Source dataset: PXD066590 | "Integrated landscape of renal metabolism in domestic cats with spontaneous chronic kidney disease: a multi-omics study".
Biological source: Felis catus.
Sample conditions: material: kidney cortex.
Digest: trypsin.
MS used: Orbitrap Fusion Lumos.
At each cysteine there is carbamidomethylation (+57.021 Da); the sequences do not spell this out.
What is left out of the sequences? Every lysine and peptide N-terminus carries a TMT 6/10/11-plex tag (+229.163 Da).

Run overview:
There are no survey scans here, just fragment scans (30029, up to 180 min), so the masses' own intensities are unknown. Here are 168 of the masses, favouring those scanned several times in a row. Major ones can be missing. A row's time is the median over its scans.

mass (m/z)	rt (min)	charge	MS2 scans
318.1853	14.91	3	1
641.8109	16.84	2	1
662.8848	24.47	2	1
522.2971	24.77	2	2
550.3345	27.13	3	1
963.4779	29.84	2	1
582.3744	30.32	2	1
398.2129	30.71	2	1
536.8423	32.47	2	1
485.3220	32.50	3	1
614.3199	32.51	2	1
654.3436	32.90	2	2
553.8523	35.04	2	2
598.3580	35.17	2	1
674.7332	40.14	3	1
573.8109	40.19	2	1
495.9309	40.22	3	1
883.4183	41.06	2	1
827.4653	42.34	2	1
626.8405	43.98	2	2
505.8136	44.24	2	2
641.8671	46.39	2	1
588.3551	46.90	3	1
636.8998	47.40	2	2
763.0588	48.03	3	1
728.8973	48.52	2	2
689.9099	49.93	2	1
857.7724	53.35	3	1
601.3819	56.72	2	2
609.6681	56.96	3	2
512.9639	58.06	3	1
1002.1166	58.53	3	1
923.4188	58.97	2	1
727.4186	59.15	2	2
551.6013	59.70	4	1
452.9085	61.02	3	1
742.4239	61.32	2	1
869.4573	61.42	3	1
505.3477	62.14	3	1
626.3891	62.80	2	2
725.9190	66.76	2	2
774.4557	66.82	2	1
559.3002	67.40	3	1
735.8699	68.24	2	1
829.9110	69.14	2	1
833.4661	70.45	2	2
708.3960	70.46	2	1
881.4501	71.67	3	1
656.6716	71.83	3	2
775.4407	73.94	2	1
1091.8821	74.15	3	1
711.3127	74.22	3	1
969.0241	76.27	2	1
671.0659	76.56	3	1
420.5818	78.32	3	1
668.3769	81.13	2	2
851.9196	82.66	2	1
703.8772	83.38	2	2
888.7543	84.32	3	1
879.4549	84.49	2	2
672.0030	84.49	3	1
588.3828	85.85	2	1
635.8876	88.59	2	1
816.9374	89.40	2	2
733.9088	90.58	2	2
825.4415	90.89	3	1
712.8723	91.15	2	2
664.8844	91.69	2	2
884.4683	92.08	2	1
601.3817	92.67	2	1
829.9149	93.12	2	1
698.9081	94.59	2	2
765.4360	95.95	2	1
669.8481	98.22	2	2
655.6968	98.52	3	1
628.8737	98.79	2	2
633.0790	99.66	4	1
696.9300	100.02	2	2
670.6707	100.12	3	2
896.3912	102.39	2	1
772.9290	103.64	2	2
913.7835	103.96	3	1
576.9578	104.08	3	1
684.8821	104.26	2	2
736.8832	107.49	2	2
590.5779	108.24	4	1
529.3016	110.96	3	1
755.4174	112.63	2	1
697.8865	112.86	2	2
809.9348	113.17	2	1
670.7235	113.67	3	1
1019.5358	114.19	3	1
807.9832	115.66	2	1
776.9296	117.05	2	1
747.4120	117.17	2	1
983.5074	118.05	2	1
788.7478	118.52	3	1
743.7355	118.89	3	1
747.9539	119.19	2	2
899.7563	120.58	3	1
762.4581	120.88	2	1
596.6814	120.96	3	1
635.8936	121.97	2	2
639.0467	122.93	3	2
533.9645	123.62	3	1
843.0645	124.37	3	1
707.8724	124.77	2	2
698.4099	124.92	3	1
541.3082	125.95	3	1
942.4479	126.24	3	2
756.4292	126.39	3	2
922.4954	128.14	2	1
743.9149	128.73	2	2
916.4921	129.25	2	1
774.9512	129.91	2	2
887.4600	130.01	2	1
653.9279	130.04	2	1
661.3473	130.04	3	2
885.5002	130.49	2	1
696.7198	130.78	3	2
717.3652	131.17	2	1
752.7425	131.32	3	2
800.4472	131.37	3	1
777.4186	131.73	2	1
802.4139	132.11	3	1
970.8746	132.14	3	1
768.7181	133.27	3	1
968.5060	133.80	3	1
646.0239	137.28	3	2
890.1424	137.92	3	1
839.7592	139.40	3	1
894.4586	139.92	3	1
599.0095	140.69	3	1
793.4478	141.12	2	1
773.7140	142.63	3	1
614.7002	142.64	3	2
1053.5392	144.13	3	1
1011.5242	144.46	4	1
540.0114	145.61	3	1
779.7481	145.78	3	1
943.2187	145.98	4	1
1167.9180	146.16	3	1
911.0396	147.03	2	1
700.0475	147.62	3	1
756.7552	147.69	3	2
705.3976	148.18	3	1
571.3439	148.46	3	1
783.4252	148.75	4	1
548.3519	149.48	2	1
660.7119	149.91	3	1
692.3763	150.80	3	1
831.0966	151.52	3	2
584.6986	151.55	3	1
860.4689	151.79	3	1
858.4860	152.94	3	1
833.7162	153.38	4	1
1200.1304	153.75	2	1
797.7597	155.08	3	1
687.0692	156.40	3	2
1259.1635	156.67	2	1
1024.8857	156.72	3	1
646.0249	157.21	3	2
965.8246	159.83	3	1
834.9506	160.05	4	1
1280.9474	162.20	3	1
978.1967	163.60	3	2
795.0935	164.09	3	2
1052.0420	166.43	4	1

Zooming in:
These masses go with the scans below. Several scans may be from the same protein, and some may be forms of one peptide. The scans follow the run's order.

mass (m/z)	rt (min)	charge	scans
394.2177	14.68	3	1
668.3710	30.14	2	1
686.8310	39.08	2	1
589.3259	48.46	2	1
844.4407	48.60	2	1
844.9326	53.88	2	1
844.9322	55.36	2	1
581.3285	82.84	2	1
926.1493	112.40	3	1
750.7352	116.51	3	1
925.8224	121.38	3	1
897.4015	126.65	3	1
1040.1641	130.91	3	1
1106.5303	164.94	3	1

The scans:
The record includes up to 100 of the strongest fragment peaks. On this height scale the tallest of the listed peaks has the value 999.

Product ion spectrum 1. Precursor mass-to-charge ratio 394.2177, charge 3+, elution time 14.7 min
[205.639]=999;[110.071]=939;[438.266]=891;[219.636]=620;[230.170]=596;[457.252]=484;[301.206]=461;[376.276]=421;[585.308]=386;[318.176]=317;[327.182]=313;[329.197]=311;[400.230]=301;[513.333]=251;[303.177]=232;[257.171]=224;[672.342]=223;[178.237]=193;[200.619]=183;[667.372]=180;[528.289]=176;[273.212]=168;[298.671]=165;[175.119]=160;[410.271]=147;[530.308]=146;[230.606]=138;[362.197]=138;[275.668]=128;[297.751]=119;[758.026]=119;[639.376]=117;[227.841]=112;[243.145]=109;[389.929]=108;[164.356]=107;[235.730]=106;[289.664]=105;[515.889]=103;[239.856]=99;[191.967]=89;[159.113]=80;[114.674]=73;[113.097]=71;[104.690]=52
Candidate peptides:
#1 AHASGAGPAGR (confidence 0.99)
From: Talin 1 (TLN1, A0ABI7X3T2)
Labelled peaks: [(175.12, "y1"), (303.18, "y3"), (400.23, "y4"), (200.62, "y4(2+)"), (457.25, "y5"), (528.29, "y6"), (585.31, "y7"), (672.34, "y8"), (301.21, "b1"), (438.27, "b2"), (219.64, "b2(2+)"), (298.67, "b4(2+)"), (327.18, "b5(2+)"), (289.66, "b4-H2O(2+)"), (318.18, "b5-H2O(2+)"), (273.21, "a1"), (410.27, "a2"), (110.07, "H immonium"), (230.17, "whole tag")]

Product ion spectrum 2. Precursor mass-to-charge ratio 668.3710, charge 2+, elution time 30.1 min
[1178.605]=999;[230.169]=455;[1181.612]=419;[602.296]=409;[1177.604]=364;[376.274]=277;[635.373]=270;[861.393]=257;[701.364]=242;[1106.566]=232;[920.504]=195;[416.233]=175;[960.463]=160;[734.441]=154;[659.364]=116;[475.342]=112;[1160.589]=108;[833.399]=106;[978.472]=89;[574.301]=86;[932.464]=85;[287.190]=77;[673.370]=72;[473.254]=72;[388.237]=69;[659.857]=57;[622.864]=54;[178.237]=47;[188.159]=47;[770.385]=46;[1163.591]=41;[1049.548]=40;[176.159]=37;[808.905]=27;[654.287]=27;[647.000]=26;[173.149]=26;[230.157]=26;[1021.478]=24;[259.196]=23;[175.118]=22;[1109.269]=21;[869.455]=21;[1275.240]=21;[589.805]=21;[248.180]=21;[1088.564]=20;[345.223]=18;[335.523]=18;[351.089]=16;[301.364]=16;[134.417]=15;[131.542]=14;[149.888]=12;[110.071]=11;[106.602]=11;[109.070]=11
Candidate peptides:
#1 GEGEVCVK (confidence 0.99)
From: Long-chain-fatty-acid--CoA ligase (ACSL1, A0ABI7X0R7)
Labelled peaks: [(376.27, "y1"), (475.34, "y2"), (635.37, "y3"), (734.44, "y4"), (920.50, "y6"), (1049.55, "y7"), (287.19, "b1"), (416.23, "b2"), (473.25, "b3"), (602.30, "b4"), (701.36, "b5"), (861.39, "b6"), (960.46, "b7"), (259.20, "a1"), (388.24, "a2"), (574.30, "a4"), (673.37, "a5"), (833.40, "a6"), (932.46, "a7"), (659.36, "precursor-H2O(2+)"), (659.86, "precursor-NH3(2+)"), (230.17, "whole tag")]

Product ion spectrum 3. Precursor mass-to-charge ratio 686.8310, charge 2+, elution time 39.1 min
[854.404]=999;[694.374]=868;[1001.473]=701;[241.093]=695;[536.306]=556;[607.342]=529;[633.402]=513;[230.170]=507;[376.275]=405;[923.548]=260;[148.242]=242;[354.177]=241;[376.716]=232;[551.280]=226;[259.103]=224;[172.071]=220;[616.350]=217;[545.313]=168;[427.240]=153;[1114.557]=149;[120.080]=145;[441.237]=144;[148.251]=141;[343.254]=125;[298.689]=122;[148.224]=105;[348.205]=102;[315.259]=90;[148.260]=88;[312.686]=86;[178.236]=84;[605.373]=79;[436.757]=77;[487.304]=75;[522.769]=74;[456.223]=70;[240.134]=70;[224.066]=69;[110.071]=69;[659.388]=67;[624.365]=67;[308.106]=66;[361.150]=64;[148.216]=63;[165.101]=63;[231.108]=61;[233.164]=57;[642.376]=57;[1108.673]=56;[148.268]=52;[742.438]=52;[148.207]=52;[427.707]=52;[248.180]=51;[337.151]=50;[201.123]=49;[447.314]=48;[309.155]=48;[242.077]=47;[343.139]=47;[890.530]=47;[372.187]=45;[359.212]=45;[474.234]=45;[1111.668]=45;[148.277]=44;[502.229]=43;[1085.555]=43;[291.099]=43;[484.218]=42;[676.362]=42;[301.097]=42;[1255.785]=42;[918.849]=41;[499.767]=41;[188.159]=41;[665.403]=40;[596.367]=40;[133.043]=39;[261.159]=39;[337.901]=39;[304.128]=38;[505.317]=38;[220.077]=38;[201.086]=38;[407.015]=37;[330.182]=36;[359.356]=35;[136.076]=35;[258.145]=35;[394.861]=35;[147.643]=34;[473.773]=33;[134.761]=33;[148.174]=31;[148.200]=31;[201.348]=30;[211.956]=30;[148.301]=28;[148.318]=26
Candidate peptides: unknown

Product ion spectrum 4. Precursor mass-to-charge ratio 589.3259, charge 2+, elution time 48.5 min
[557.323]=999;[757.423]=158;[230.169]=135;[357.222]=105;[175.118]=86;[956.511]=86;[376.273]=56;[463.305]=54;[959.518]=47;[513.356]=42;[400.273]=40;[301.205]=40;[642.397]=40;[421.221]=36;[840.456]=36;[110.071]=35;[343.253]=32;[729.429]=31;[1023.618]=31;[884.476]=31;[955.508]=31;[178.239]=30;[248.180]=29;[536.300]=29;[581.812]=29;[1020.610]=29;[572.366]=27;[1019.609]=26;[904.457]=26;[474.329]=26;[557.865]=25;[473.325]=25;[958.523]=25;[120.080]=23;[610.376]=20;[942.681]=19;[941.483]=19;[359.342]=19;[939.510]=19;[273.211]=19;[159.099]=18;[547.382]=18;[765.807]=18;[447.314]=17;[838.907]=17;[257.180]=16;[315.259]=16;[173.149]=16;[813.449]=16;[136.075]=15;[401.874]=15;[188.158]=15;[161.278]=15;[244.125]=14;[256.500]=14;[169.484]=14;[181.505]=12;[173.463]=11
Candidate peptides:
#1 AVLEDM[+15.9949]VR (confidence 0.99)
From: Long-chain-fatty-acid--CoA ligase (ACSL1, A0ABI7X0R7)
Labelled peaks: [(175.12, "y1"), (421.22, "y3"), (301.21, "b1"), (400.27, "b2"), (513.36, "b3"), (642.40, "b4"), (757.42, "b5"), (904.46, "b6"), (357.22, "y3-CH4SO"), (840.46, "b6-CH4SO"), (273.21, "a1"), (729.43, "a5"), (557.32, "precursor-CH4SO(2+)"), (230.17, "whole tag")]

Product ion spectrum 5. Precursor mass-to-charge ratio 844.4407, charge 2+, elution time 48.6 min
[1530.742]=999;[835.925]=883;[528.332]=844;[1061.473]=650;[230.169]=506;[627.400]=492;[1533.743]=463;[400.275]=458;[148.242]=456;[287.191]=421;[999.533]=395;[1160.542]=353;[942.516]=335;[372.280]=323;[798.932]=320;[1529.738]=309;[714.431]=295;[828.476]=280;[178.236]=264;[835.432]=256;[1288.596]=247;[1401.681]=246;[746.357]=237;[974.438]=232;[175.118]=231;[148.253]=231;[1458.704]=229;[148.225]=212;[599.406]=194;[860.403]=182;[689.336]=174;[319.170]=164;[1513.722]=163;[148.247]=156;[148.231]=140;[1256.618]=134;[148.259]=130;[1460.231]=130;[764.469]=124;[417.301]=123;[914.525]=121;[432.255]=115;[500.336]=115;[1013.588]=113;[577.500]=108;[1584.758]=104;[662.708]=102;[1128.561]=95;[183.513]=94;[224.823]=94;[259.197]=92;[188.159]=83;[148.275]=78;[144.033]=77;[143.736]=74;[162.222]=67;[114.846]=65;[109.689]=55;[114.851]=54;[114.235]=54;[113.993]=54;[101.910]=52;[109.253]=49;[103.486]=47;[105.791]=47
Candidate peptides:
#1 GLQVSNNGPCLGSR (confidence 0.99)
From: Long-chain-fatty-acid--CoA ligase (ACSL1, A0ABI7X0R7)
Labelled peaks: [(175.12, "y1"), (319.17, "y3"), (432.26, "y4"), (689.34, "y6"), (746.36, "y7"), (860.40, "y8"), (974.44, "y9"), (1061.47, "y10"), (1160.54, "y11"), (1288.60, "y12"), (1401.68, "y13"), (287.19, "b1"), (400.28, "b2"), (528.33, "b3"), (627.40, "b4"), (714.43, "b5"), (828.48, "b6"), (942.52, "b7"), (999.53, "b8"), (1256.62, "b10"), (259.20, "a1"), (372.28, "a2"), (500.34, "a3"), (599.41, "a4"), (914.53, "a7"), (835.43, "precursor-H2O(2+)"), (835.93, "precursor-NH3(2+)"), (230.17, "whole tag")]

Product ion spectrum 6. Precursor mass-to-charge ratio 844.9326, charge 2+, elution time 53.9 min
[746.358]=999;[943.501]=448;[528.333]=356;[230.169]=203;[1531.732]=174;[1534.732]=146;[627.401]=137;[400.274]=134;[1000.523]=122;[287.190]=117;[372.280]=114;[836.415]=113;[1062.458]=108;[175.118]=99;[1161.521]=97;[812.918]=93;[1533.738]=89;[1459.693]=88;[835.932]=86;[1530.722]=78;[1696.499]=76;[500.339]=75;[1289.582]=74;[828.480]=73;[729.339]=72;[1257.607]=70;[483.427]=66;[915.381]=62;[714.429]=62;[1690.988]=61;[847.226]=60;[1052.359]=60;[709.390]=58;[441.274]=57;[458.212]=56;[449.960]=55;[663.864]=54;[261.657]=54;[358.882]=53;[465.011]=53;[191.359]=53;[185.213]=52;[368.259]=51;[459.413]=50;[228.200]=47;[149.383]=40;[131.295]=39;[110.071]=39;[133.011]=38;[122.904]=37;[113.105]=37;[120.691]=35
Compared with scan 5, the neutral mass is about 0.98 Da heavier. The peaks in common include that scan's b1, b2, b3, b4, b5, b6, y1 and y7. Shifted by that mass: that scan's b7 to 943.50, b8 to 1000.52, b10 to 1257.61, y10 to 1062.46, y11 to 1161.52.
Candidate peptides:
#1 GLQVSNN[+0.9840]GPCLGSR (confidence 0.99)
From: Long-chain-fatty-acid--CoA ligase (ACSL1, A0ABI7X0R7)
Labelled peaks: [(175.12, "y1"), (746.36, "y7"), (1062.46, "y10"), (1161.52, "y11"), (1289.58, "y12"), (287.19, "b1"), (400.27, "b2"), (528.33, "b3"), (627.40, "b4"), (714.43, "b5"), (828.48, "b6"), (943.50, "b7"), (1000.52, "b8"), (1257.61, "b10"), (729.34, "y7-NH3"), (372.28, "a2"), (500.34, "a3"), (835.93, "precursor-H2O(2+)"), (836.42, "precursor-NH3(2+)"), (230.17, "whole tag")]

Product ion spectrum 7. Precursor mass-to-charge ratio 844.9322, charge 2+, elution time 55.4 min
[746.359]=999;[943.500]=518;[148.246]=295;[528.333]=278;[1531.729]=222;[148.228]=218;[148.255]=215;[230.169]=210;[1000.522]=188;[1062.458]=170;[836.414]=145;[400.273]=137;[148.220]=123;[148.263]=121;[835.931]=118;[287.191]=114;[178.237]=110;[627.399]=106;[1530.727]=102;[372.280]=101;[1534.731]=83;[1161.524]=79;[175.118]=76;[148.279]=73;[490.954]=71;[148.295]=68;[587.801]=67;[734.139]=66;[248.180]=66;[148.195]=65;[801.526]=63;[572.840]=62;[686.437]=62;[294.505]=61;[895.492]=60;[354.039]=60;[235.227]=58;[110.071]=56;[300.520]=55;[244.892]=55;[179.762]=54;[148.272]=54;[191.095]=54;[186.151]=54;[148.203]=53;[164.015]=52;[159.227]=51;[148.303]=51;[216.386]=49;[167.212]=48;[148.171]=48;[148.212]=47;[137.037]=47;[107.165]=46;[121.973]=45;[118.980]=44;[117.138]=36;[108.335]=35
Same precursor as scan 6. Shared peaks include that scan's b3, b4, b7, b8, y1, y7, y10 and y11.
Candidate peptides:
#1 GLQVSNN[+0.9840]GPCLGSR (confidence 0.99)
From: Long-chain-fatty-acid--CoA ligase (ACSL1, A0ABI7X0R7)
Labelled peaks: [(175.12, "y1"), (746.36, "y7"), (1062.46, "y10"), (1161.52, "y11"), (287.19, "b1"), (400.27, "b2"), (528.33, "b3"), (627.40, "b4"), (943.50, "b7"), (1000.52, "b8"), (372.28, "a2"), (835.93, "precursor-H2O(2+)"), (836.41, "precursor-NH3(2+)"), (230.17, "whole tag")]

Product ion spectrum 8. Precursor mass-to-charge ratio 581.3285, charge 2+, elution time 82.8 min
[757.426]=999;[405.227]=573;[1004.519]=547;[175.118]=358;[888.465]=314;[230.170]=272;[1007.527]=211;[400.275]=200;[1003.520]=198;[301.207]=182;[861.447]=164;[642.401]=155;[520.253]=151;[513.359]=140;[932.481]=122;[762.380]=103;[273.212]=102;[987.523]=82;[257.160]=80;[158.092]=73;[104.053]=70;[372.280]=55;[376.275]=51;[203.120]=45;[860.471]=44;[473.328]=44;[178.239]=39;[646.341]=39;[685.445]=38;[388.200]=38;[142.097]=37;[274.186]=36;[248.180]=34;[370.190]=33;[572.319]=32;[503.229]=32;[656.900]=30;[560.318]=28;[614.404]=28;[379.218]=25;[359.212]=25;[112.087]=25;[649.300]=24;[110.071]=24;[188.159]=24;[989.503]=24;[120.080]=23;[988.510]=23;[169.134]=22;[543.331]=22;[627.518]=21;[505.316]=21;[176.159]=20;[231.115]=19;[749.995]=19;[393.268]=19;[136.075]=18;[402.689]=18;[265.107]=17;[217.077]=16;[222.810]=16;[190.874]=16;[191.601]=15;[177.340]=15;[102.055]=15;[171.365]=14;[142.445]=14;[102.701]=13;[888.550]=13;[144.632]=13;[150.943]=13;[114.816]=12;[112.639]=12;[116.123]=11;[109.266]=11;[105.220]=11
Relative to scan 4, the neutral mass is about 15.99 Da lighter. Shared peaks include that scan's b1, b2, b3, b4, b5 and y1. Shifted by that mass: scan 4's b6 to 888.47, y3 to 405.23.
Candidate peptides:
#1 AVLEDMVR (confidence 0.99)
From: Long-chain-fatty-acid--CoA ligase (ACSL1, A0ABI7X0R7)
Labelled peaks: [(175.12, "y1"), (274.19, "y2"), (405.23, "y3"), (520.25, "y4"), (649.30, "y5"), (762.38, "y6"), (861.45, "y7"), (301.21, "b1"), (400.28, "b2"), (513.36, "b3"), (642.40, "b4"), (757.43, "b5"), (888.47, "b6"), (158.09, "y1-NH3"), (257.16, "y2-NH3"), (388.20, "y3-NH3"), (503.23, "y4-NH3"), (273.21, "a1"), (372.28, "a2"), (614.40, "a4"), (860.47, "a6"), (572.32, "precursor-H2O(2+)"), (203.12, "MV-CO internal"), (231.12, "MV internal"), (102.06, "E immonium"), (104.05, "M immonium"), (112.09, "R-NH3 immonium"), (230.17, "whole tag")]

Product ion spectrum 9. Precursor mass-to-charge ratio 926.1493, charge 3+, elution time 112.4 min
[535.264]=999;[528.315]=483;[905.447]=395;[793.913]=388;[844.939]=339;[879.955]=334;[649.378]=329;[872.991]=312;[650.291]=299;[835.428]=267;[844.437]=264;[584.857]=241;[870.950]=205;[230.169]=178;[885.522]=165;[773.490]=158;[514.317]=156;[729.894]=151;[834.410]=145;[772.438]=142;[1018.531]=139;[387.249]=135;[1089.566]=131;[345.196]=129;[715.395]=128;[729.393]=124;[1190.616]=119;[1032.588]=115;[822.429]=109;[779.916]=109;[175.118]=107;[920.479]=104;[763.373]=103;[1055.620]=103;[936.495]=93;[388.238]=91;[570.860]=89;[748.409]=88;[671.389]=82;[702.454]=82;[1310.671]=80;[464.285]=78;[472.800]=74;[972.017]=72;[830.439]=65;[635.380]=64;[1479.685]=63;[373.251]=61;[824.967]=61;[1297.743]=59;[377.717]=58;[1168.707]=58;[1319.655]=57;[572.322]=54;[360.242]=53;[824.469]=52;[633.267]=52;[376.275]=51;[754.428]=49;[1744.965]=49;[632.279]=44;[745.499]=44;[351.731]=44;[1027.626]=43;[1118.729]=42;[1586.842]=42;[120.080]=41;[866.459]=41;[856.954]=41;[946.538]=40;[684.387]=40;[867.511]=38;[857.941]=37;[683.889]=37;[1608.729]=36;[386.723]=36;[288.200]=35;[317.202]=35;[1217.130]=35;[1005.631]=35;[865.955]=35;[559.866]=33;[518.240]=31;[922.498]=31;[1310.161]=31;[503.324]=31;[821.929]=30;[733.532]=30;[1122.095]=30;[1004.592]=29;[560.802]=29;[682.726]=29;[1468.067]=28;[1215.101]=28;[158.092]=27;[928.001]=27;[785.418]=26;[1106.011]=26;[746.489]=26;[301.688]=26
Candidate peptides:
#1 DKAPGQLECETAIAALN[+0.9840]SCLR (confidence 0.99)
From: Talin 1 (TLN1, A0ABI7X3T2)
Labelled peaks: [(175.12, "y1"), (288.20, "y2"), (535.26, "y4"), (650.29, "y5"), (763.37, "y6"), (834.41, "y7"), (905.45, "y8"), (1018.53, "y9"), (1089.57, "y10"), (1190.62, "y11"), (1319.66, "y12"), (1479.69, "y13"), (1608.73, "y14"), (345.20, "b1"), (702.45, "b2"), (351.73, "b2(2+)"), (773.49, "b3"), (387.25, "b3(2+)"), (464.29, "b5(2+)"), (1055.62, "b6"), (528.32, "b6(2+)"), (1168.71, "b7"), (584.86, "b7(2+)"), (1297.74, "b8"), (649.38, "b8(2+)"), (729.39, "b9(2+)"), (793.91, "b10(2+)"), (844.44, "b11(2+)"), (879.96, "b12(2+)"), (936.50, "b13(2+)"), (972.02, "b14(2+)"), (158.09, "y1-NH3"), (518.24, "y4-NH3"), (632.28, "y5-H2O"), (633.27, "y5-NH3"), (835.43, "b11-H2O(2+)"), (870.95, "b12-H2O(2+)"), (317.20, "a1"), (745.50, "a3"), (1027.63, "a6"), (920.48, "precursor-NH3(3+)"), (230.17, "whole tag"), (729.89, "b9(2+)+i"), (844.94, "b11(2+)+i")]

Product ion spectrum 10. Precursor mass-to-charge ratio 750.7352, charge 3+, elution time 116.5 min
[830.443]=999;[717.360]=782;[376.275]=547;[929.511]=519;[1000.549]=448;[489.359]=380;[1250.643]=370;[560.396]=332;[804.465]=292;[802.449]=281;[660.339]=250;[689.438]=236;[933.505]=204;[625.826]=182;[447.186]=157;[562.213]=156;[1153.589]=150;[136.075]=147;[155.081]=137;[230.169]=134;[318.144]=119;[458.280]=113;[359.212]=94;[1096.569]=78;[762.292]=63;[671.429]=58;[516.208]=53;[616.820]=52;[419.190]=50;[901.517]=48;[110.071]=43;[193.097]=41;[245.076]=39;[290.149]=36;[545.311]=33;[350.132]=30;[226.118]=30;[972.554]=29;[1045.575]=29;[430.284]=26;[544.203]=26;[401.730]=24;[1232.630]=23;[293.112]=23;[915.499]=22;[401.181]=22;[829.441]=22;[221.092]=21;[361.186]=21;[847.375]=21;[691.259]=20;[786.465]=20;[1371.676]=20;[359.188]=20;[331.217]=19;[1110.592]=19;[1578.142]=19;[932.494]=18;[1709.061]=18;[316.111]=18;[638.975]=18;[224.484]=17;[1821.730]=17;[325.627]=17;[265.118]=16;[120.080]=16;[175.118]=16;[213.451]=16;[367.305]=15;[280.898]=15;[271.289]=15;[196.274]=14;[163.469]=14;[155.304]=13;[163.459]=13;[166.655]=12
Candidate peptides:
#1 EVSDGIVAPGYEDEALK (confidence 0.99)
From: Bifunctional purine biosynthesis protein ATIC (ATIC, A0ABI7ZRX7)
Labelled peaks: [(376.28, "y1"), (489.36, "y2"), (560.40, "y3"), (689.44, "y4"), (804.47, "y5"), (933.51, "y6"), (1096.57, "y7"), (1153.59, "y8"), (1250.64, "y9"), (625.83, "y9(2+)"), (359.21, "b1"), (458.28, "b2"), (545.31, "b3"), (660.34, "b4"), (717.36, "b5"), (830.44, "b6"), (929.51, "b7"), (1000.55, "b8"), (671.43, "y4-H2O"), (915.50, "y6-H2O"), (1232.63, "y9-H2O"), (616.82, "y9-H2O(2+)"), (331.22, "a1"), (430.28, "a2"), (802.45, "a6"), (901.52, "a7"), (972.55, "a8"), (155.08, "PG internal"), (193.10, "GY-CO internal"), (221.09, "GY internal"), (226.12, "APG internal"), (245.08, "ED internal"), (265.12, "YE-CO internal"), (293.11, "YE internal"), (316.11, "DEA internal"), (318.14, "PGY internal"), (350.13, "GYE internal"), (447.19, "PGYE internal"), (562.21, "PGYED internal"), (691.26, "PGYEDE internal"), (136.08, "Y immonium"), (230.17, "whole tag")]

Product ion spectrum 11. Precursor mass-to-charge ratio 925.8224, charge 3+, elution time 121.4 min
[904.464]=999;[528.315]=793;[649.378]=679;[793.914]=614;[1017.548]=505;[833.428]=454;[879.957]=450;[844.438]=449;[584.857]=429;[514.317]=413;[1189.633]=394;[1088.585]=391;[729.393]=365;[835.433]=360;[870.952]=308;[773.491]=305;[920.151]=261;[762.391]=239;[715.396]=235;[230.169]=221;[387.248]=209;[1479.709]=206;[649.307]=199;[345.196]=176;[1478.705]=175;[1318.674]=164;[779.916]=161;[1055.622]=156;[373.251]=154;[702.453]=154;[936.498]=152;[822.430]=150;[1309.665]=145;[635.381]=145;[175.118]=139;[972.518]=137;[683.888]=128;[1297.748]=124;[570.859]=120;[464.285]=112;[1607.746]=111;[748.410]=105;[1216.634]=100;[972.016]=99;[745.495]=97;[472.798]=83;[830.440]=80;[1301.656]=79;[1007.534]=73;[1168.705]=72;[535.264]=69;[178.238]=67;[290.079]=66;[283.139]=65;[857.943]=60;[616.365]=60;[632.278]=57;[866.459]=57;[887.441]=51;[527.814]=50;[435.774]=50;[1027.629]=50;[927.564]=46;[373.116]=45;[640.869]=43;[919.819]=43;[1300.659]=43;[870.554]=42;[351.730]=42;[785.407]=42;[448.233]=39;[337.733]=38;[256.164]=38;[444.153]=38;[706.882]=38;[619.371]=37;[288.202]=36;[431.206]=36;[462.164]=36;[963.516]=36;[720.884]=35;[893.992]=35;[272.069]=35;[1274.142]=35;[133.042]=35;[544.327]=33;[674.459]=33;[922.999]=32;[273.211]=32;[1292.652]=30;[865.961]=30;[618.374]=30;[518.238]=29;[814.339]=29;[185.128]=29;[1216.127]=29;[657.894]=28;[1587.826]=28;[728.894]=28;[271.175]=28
Compared with scan 9, the neutral mass is about 0.98 Da lighter. Shared peaks include scan 9's b10(2+), b11(2+), b12(2+), b13(2+), b14(2+), y1, y2 and y4. Moved by the same mass: that scan's y5 to 649.31, y6 to 762.39, y7 to 833.43, y8 to 904.46, y9 to 1017.55.
Candidate peptides:
#1 DKAPGQLECETAIAALNSCLR (confidence 0.99)
From: Talin 1 (TLN1, A0ABI7X3T2)
Labelled peaks: [(175.12, "y1"), (288.20, "y2"), (448.23, "y3"), (535.26, "y4"), (649.31, "y5"), (762.39, "y6"), (833.43, "y7"), (904.46, "y8"), (1017.55, "y9"), (1088.59, "y10"), (1189.63, "y11"), (1318.67, "y12"), (1478.71, "y13"), (1607.75, "y14"), (1216.13, "y20(2+)"), (345.20, "b1"), (702.45, "b2"), (351.73, "b2(2+)"), (773.49, "b3"), (387.25, "b3(2+)"), (435.77, "b4(2+)"), (927.56, "b5"), (464.29, "b5(2+)"), (1055.62, "b6"), (528.32, "b6(2+)"), (1168.71, "b7"), (584.86, "b7(2+)"), (1297.75, "b8"), (649.38, "b8(2+)"), (729.39, "b9(2+)"), (793.91, "b10(2+)"), (844.44, "b11(2+)"), (879.96, "b12(2+)"), (936.50, "b13(2+)"), (972.02, "b14(2+)"), (1007.53, "b15(2+)"), (271.18, "y2-NH3"), (431.21, "y3-NH3"), (518.24, "y4-NH3"), (632.28, "y5-NH3"), (887.44, "y8-NH3"), (1300.66, "y12-H2O"), (1301.66, "y12-NH3"), (640.87, "b8-NH3(2+)"), (720.88, "b9-NH3(2+)"), (785.41, "b10-NH3(2+)"), (835.43, "b11-H2O(2+)"), (870.95, "b12-H2O(2+)"), (1292.65, "b20-NH3(2+)"), (674.46, "a2"), (745.50, "a3"), (1027.63, "a6"), (919.82, "precursor-H2O(3+)"), (920.15, "precursor-NH3(3+)"), (185.13, "AI internal"), (256.16, "AIA internal"), (272.07, "EC-H2O internal"), (283.14, "PGQ internal"), (290.08, "EC internal"), (462.16, "CETA internal"), (133.04, "C(cam) immonium"), (230.17, "whole tag"), (972.52, "b14(2+)+i"), (1479.71, "y13+i")]

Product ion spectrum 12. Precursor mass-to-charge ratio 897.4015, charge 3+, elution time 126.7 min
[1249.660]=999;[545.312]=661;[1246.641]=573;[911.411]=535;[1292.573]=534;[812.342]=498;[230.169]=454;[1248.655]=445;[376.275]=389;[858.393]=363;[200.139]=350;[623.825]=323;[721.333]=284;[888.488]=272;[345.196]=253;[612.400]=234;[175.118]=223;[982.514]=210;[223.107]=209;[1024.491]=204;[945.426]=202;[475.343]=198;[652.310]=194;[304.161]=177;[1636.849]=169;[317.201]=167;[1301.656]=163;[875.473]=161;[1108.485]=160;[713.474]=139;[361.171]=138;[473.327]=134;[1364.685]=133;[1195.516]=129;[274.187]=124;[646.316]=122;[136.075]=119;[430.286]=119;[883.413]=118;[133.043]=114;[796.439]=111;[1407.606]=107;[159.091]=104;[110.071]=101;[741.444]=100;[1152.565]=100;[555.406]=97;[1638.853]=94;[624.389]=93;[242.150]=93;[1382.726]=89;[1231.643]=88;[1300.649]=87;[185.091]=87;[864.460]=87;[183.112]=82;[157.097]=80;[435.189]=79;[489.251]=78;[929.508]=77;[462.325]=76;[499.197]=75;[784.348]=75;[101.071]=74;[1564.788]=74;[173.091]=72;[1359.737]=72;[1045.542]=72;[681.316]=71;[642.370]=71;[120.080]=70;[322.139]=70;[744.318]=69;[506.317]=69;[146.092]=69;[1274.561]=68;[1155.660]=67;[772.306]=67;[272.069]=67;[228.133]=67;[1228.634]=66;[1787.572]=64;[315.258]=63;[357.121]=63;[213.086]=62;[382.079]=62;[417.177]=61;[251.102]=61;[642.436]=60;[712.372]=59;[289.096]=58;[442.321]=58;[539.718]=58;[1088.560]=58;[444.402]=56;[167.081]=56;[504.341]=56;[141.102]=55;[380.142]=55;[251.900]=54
Candidate peptides:
#1 N[+0.9840]GSYCVLQMDPSYSPDENEVR (confidence 0.99)
From: Bifunctional purine biosynthesis protein ATIC (ATIC, A0ABI7ZRX7)
Labelled peaks: [(175.12, "y1"), (274.19, "y2"), (646.32, "y5"), (858.39, "y7"), (945.43, "y8"), (1108.49, "y9"), (1195.52, "y10"), (1292.57, "y11"), (1407.61, "y12"), (345.20, "b1"), (489.25, "b3"), (652.31, "b4"), (812.34, "b5"), (911.41, "b6"), (1024.49, "b7"), (1152.57, "b8"), (744.32, "y6-NH3"), (1274.56, "y11-H2O"), (317.20, "a1"), (784.35, "a5"), (883.41, "a6"), (435.19, "PSYS internal"), (101.07, "Q immonium"), (133.04, "C(cam) immonium"), (136.08, "Y immonium"), (230.17, "whole tag")]

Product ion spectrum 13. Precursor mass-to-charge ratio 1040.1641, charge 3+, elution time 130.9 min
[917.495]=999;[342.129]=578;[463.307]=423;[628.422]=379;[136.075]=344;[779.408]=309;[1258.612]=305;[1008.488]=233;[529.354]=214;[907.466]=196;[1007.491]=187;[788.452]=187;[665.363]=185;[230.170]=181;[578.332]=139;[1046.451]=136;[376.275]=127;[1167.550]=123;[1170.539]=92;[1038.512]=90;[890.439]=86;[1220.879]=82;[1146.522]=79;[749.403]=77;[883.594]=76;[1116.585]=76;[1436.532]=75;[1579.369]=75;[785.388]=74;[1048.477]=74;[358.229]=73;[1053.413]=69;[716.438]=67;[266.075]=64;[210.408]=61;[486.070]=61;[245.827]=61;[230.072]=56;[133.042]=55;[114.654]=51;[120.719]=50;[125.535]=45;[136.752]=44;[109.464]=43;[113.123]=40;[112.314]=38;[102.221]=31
Candidate peptides:
#1 VTVVCEPEDYVAVCTEMQNSDSK (confidence 0.99)
From: Bifunctional purine biosynthesis protein ATIC (ATIC, A0ABI7ZRX7)
Labelled peaks: [(376.28, "y1"), (463.31, "y2"), (578.33, "y3"), (665.36, "y4"), (779.41, "y5"), (907.47, "y6"), (1038.51, "y7"), (1167.55, "y8"), (529.35, "b3"), (628.42, "b4"), (788.45, "b5"), (917.50, "b6"), (1258.61, "b9"), (890.44, "y6-NH3"), (342.13, "PED internal"), (133.04, "C(cam) immonium"), (136.08, "Y immonium"), (230.17, "whole tag")]

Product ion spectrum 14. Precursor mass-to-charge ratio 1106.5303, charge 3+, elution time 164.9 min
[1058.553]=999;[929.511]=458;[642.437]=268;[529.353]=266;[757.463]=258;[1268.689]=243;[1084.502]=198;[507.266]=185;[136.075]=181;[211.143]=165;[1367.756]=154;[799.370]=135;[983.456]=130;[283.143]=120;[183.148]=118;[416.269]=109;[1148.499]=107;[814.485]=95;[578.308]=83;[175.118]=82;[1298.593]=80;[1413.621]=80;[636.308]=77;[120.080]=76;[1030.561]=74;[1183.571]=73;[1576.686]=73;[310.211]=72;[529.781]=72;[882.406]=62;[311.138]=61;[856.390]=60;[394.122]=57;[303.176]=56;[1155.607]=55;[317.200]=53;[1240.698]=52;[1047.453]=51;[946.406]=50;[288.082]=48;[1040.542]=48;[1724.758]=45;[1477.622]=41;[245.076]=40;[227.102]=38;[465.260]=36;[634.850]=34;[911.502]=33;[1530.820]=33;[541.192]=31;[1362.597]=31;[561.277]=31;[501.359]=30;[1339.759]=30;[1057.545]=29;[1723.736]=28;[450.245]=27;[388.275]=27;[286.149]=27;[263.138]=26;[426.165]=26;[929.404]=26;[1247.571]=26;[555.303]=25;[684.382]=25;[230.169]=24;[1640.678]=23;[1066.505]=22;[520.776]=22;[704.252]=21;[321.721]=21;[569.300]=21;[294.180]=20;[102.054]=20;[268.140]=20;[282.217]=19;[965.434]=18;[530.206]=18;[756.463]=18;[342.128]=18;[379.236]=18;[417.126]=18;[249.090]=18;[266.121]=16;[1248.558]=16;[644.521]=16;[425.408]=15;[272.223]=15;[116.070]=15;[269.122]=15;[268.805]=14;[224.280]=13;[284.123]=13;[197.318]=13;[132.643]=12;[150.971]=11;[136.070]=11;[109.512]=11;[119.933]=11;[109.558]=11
Candidate peptides:
#1 SVLLDGDEPLVYFYDDVTTM[+15.9949]YEGFQR (confidence 0.99)
From: Long-chain-fatty-acid--CoA ligase (ACSL1, A0ABI7X0R7)
Labelled peaks: [(175.12, "y1"), (303.18, "y2"), (450.25, "y3"), (507.27, "y4"), (636.31, "y5"), (799.37, "y6"), (946.41, "y7"), (1047.45, "y8"), (1148.50, "y9"), (1247.57, "y10"), (1362.60, "y11"), (1477.62, "y12"), (1640.68, "y13"), (317.20, "b1"), (416.27, "b2"), (529.35, "b3"), (642.44, "b4"), (757.46, "b5"), (814.49, "b6"), (929.51, "b7"), (1058.55, "b8"), (1155.61, "b9"), (1268.69, "b10"), (1367.76, "b11"), (1530.82, "b12"), (286.15, "y2-NH3"), (882.41, "y7-CH4SO"), (983.46, "y8-CH4SO"), (1084.50, "y9-CH4SO"), (1183.57, "y10-CH4SO"), (1298.59, "y11-CH4SO"), (1413.62, "y12-CH4SO"), (1576.69, "y13-CH4SO"), (911.50, "b7-H2O"), (1040.54, "b8-H2O"), (388.28, "a2"), (501.36, "a3"), (1030.56, "a8"), (1240.70, "a10"), (1339.76, "a11"), (183.15, "PL-CO internal"), (211.14, "PL internal"), (227.10, "EP internal"), (245.08, "DE internal"), (249.09, "TM[+15.9949] internal"), (263.14, "VY internal"), (283.14, "YF-CO internal"), (288.08, "DGD internal"), (310.21, "PLV internal"), (311.14, "YF internal"), (342.13, "DEP internal"), (394.12, "YDD internal"), (417.13, "DGDE internal"), (426.17, "FYD internal"), (541.19, "FYDD internal"), (102.05, "E immonium"), (120.08, "F immonium"), (136.08, "Y immonium"), (230.17, "whole tag")]

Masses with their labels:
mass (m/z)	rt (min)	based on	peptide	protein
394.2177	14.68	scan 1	AHASGAGPAGR	TLN1
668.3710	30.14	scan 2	GEGEVCVK	ACSL1
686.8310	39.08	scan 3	no label	-
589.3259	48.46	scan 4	AVLEDM[+15.9949]VR	ACSL1
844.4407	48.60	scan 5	GLQVSNNGPCLGSR	ACSL1
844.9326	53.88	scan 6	GLQVSNN[+0.9840]GPCLGSR	ACSL1
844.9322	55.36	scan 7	GLQVSNN[+0.9840]GPCLGSR	ACSL1
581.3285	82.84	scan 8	AVLEDMVR	ACSL1
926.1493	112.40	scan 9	DKAPGQLECETAIAALN[+0.9840]SCLR	TLN1
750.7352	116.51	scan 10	EVSDGIVAPGYEDEALK	ATIC
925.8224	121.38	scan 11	DKAPGQLECETAIAALNSCLR	TLN1
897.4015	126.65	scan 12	N[+0.9840]GSYCVLQMDPSYSPDENEVR	ATIC
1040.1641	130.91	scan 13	VTVVCEPEDYVAVCTEMQNSDSK	ATIC
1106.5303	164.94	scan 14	SVLLDGDEPLVYFYDDVTTM[+15.9949]YEGFQR	ACSL1

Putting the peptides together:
- Scans 1, 9 and 11: 2 peptides of Talin 1 (TLN1, A0ABI7X3T2). These scans cover residues 787-797 and 1653-1673 of its 2541 residues.
- Scans 2, 4, 5, 6, 7, 8 and 14: 4 peptides of Long-chain-fatty-acid--CoA ligase (ACSL1, A0ABI7X0R7). These scans cover residues 73-112, 530-537 and 659-666 of its 724 residues.
- Scans 10, 12 and 13: 3 peptides of Bifunctional purine biosynthesis protein ATIC (ATIC, A0ABI7ZRX7). These scans cover residues 142-164, 336-352 and 359-379 of its 592 residues.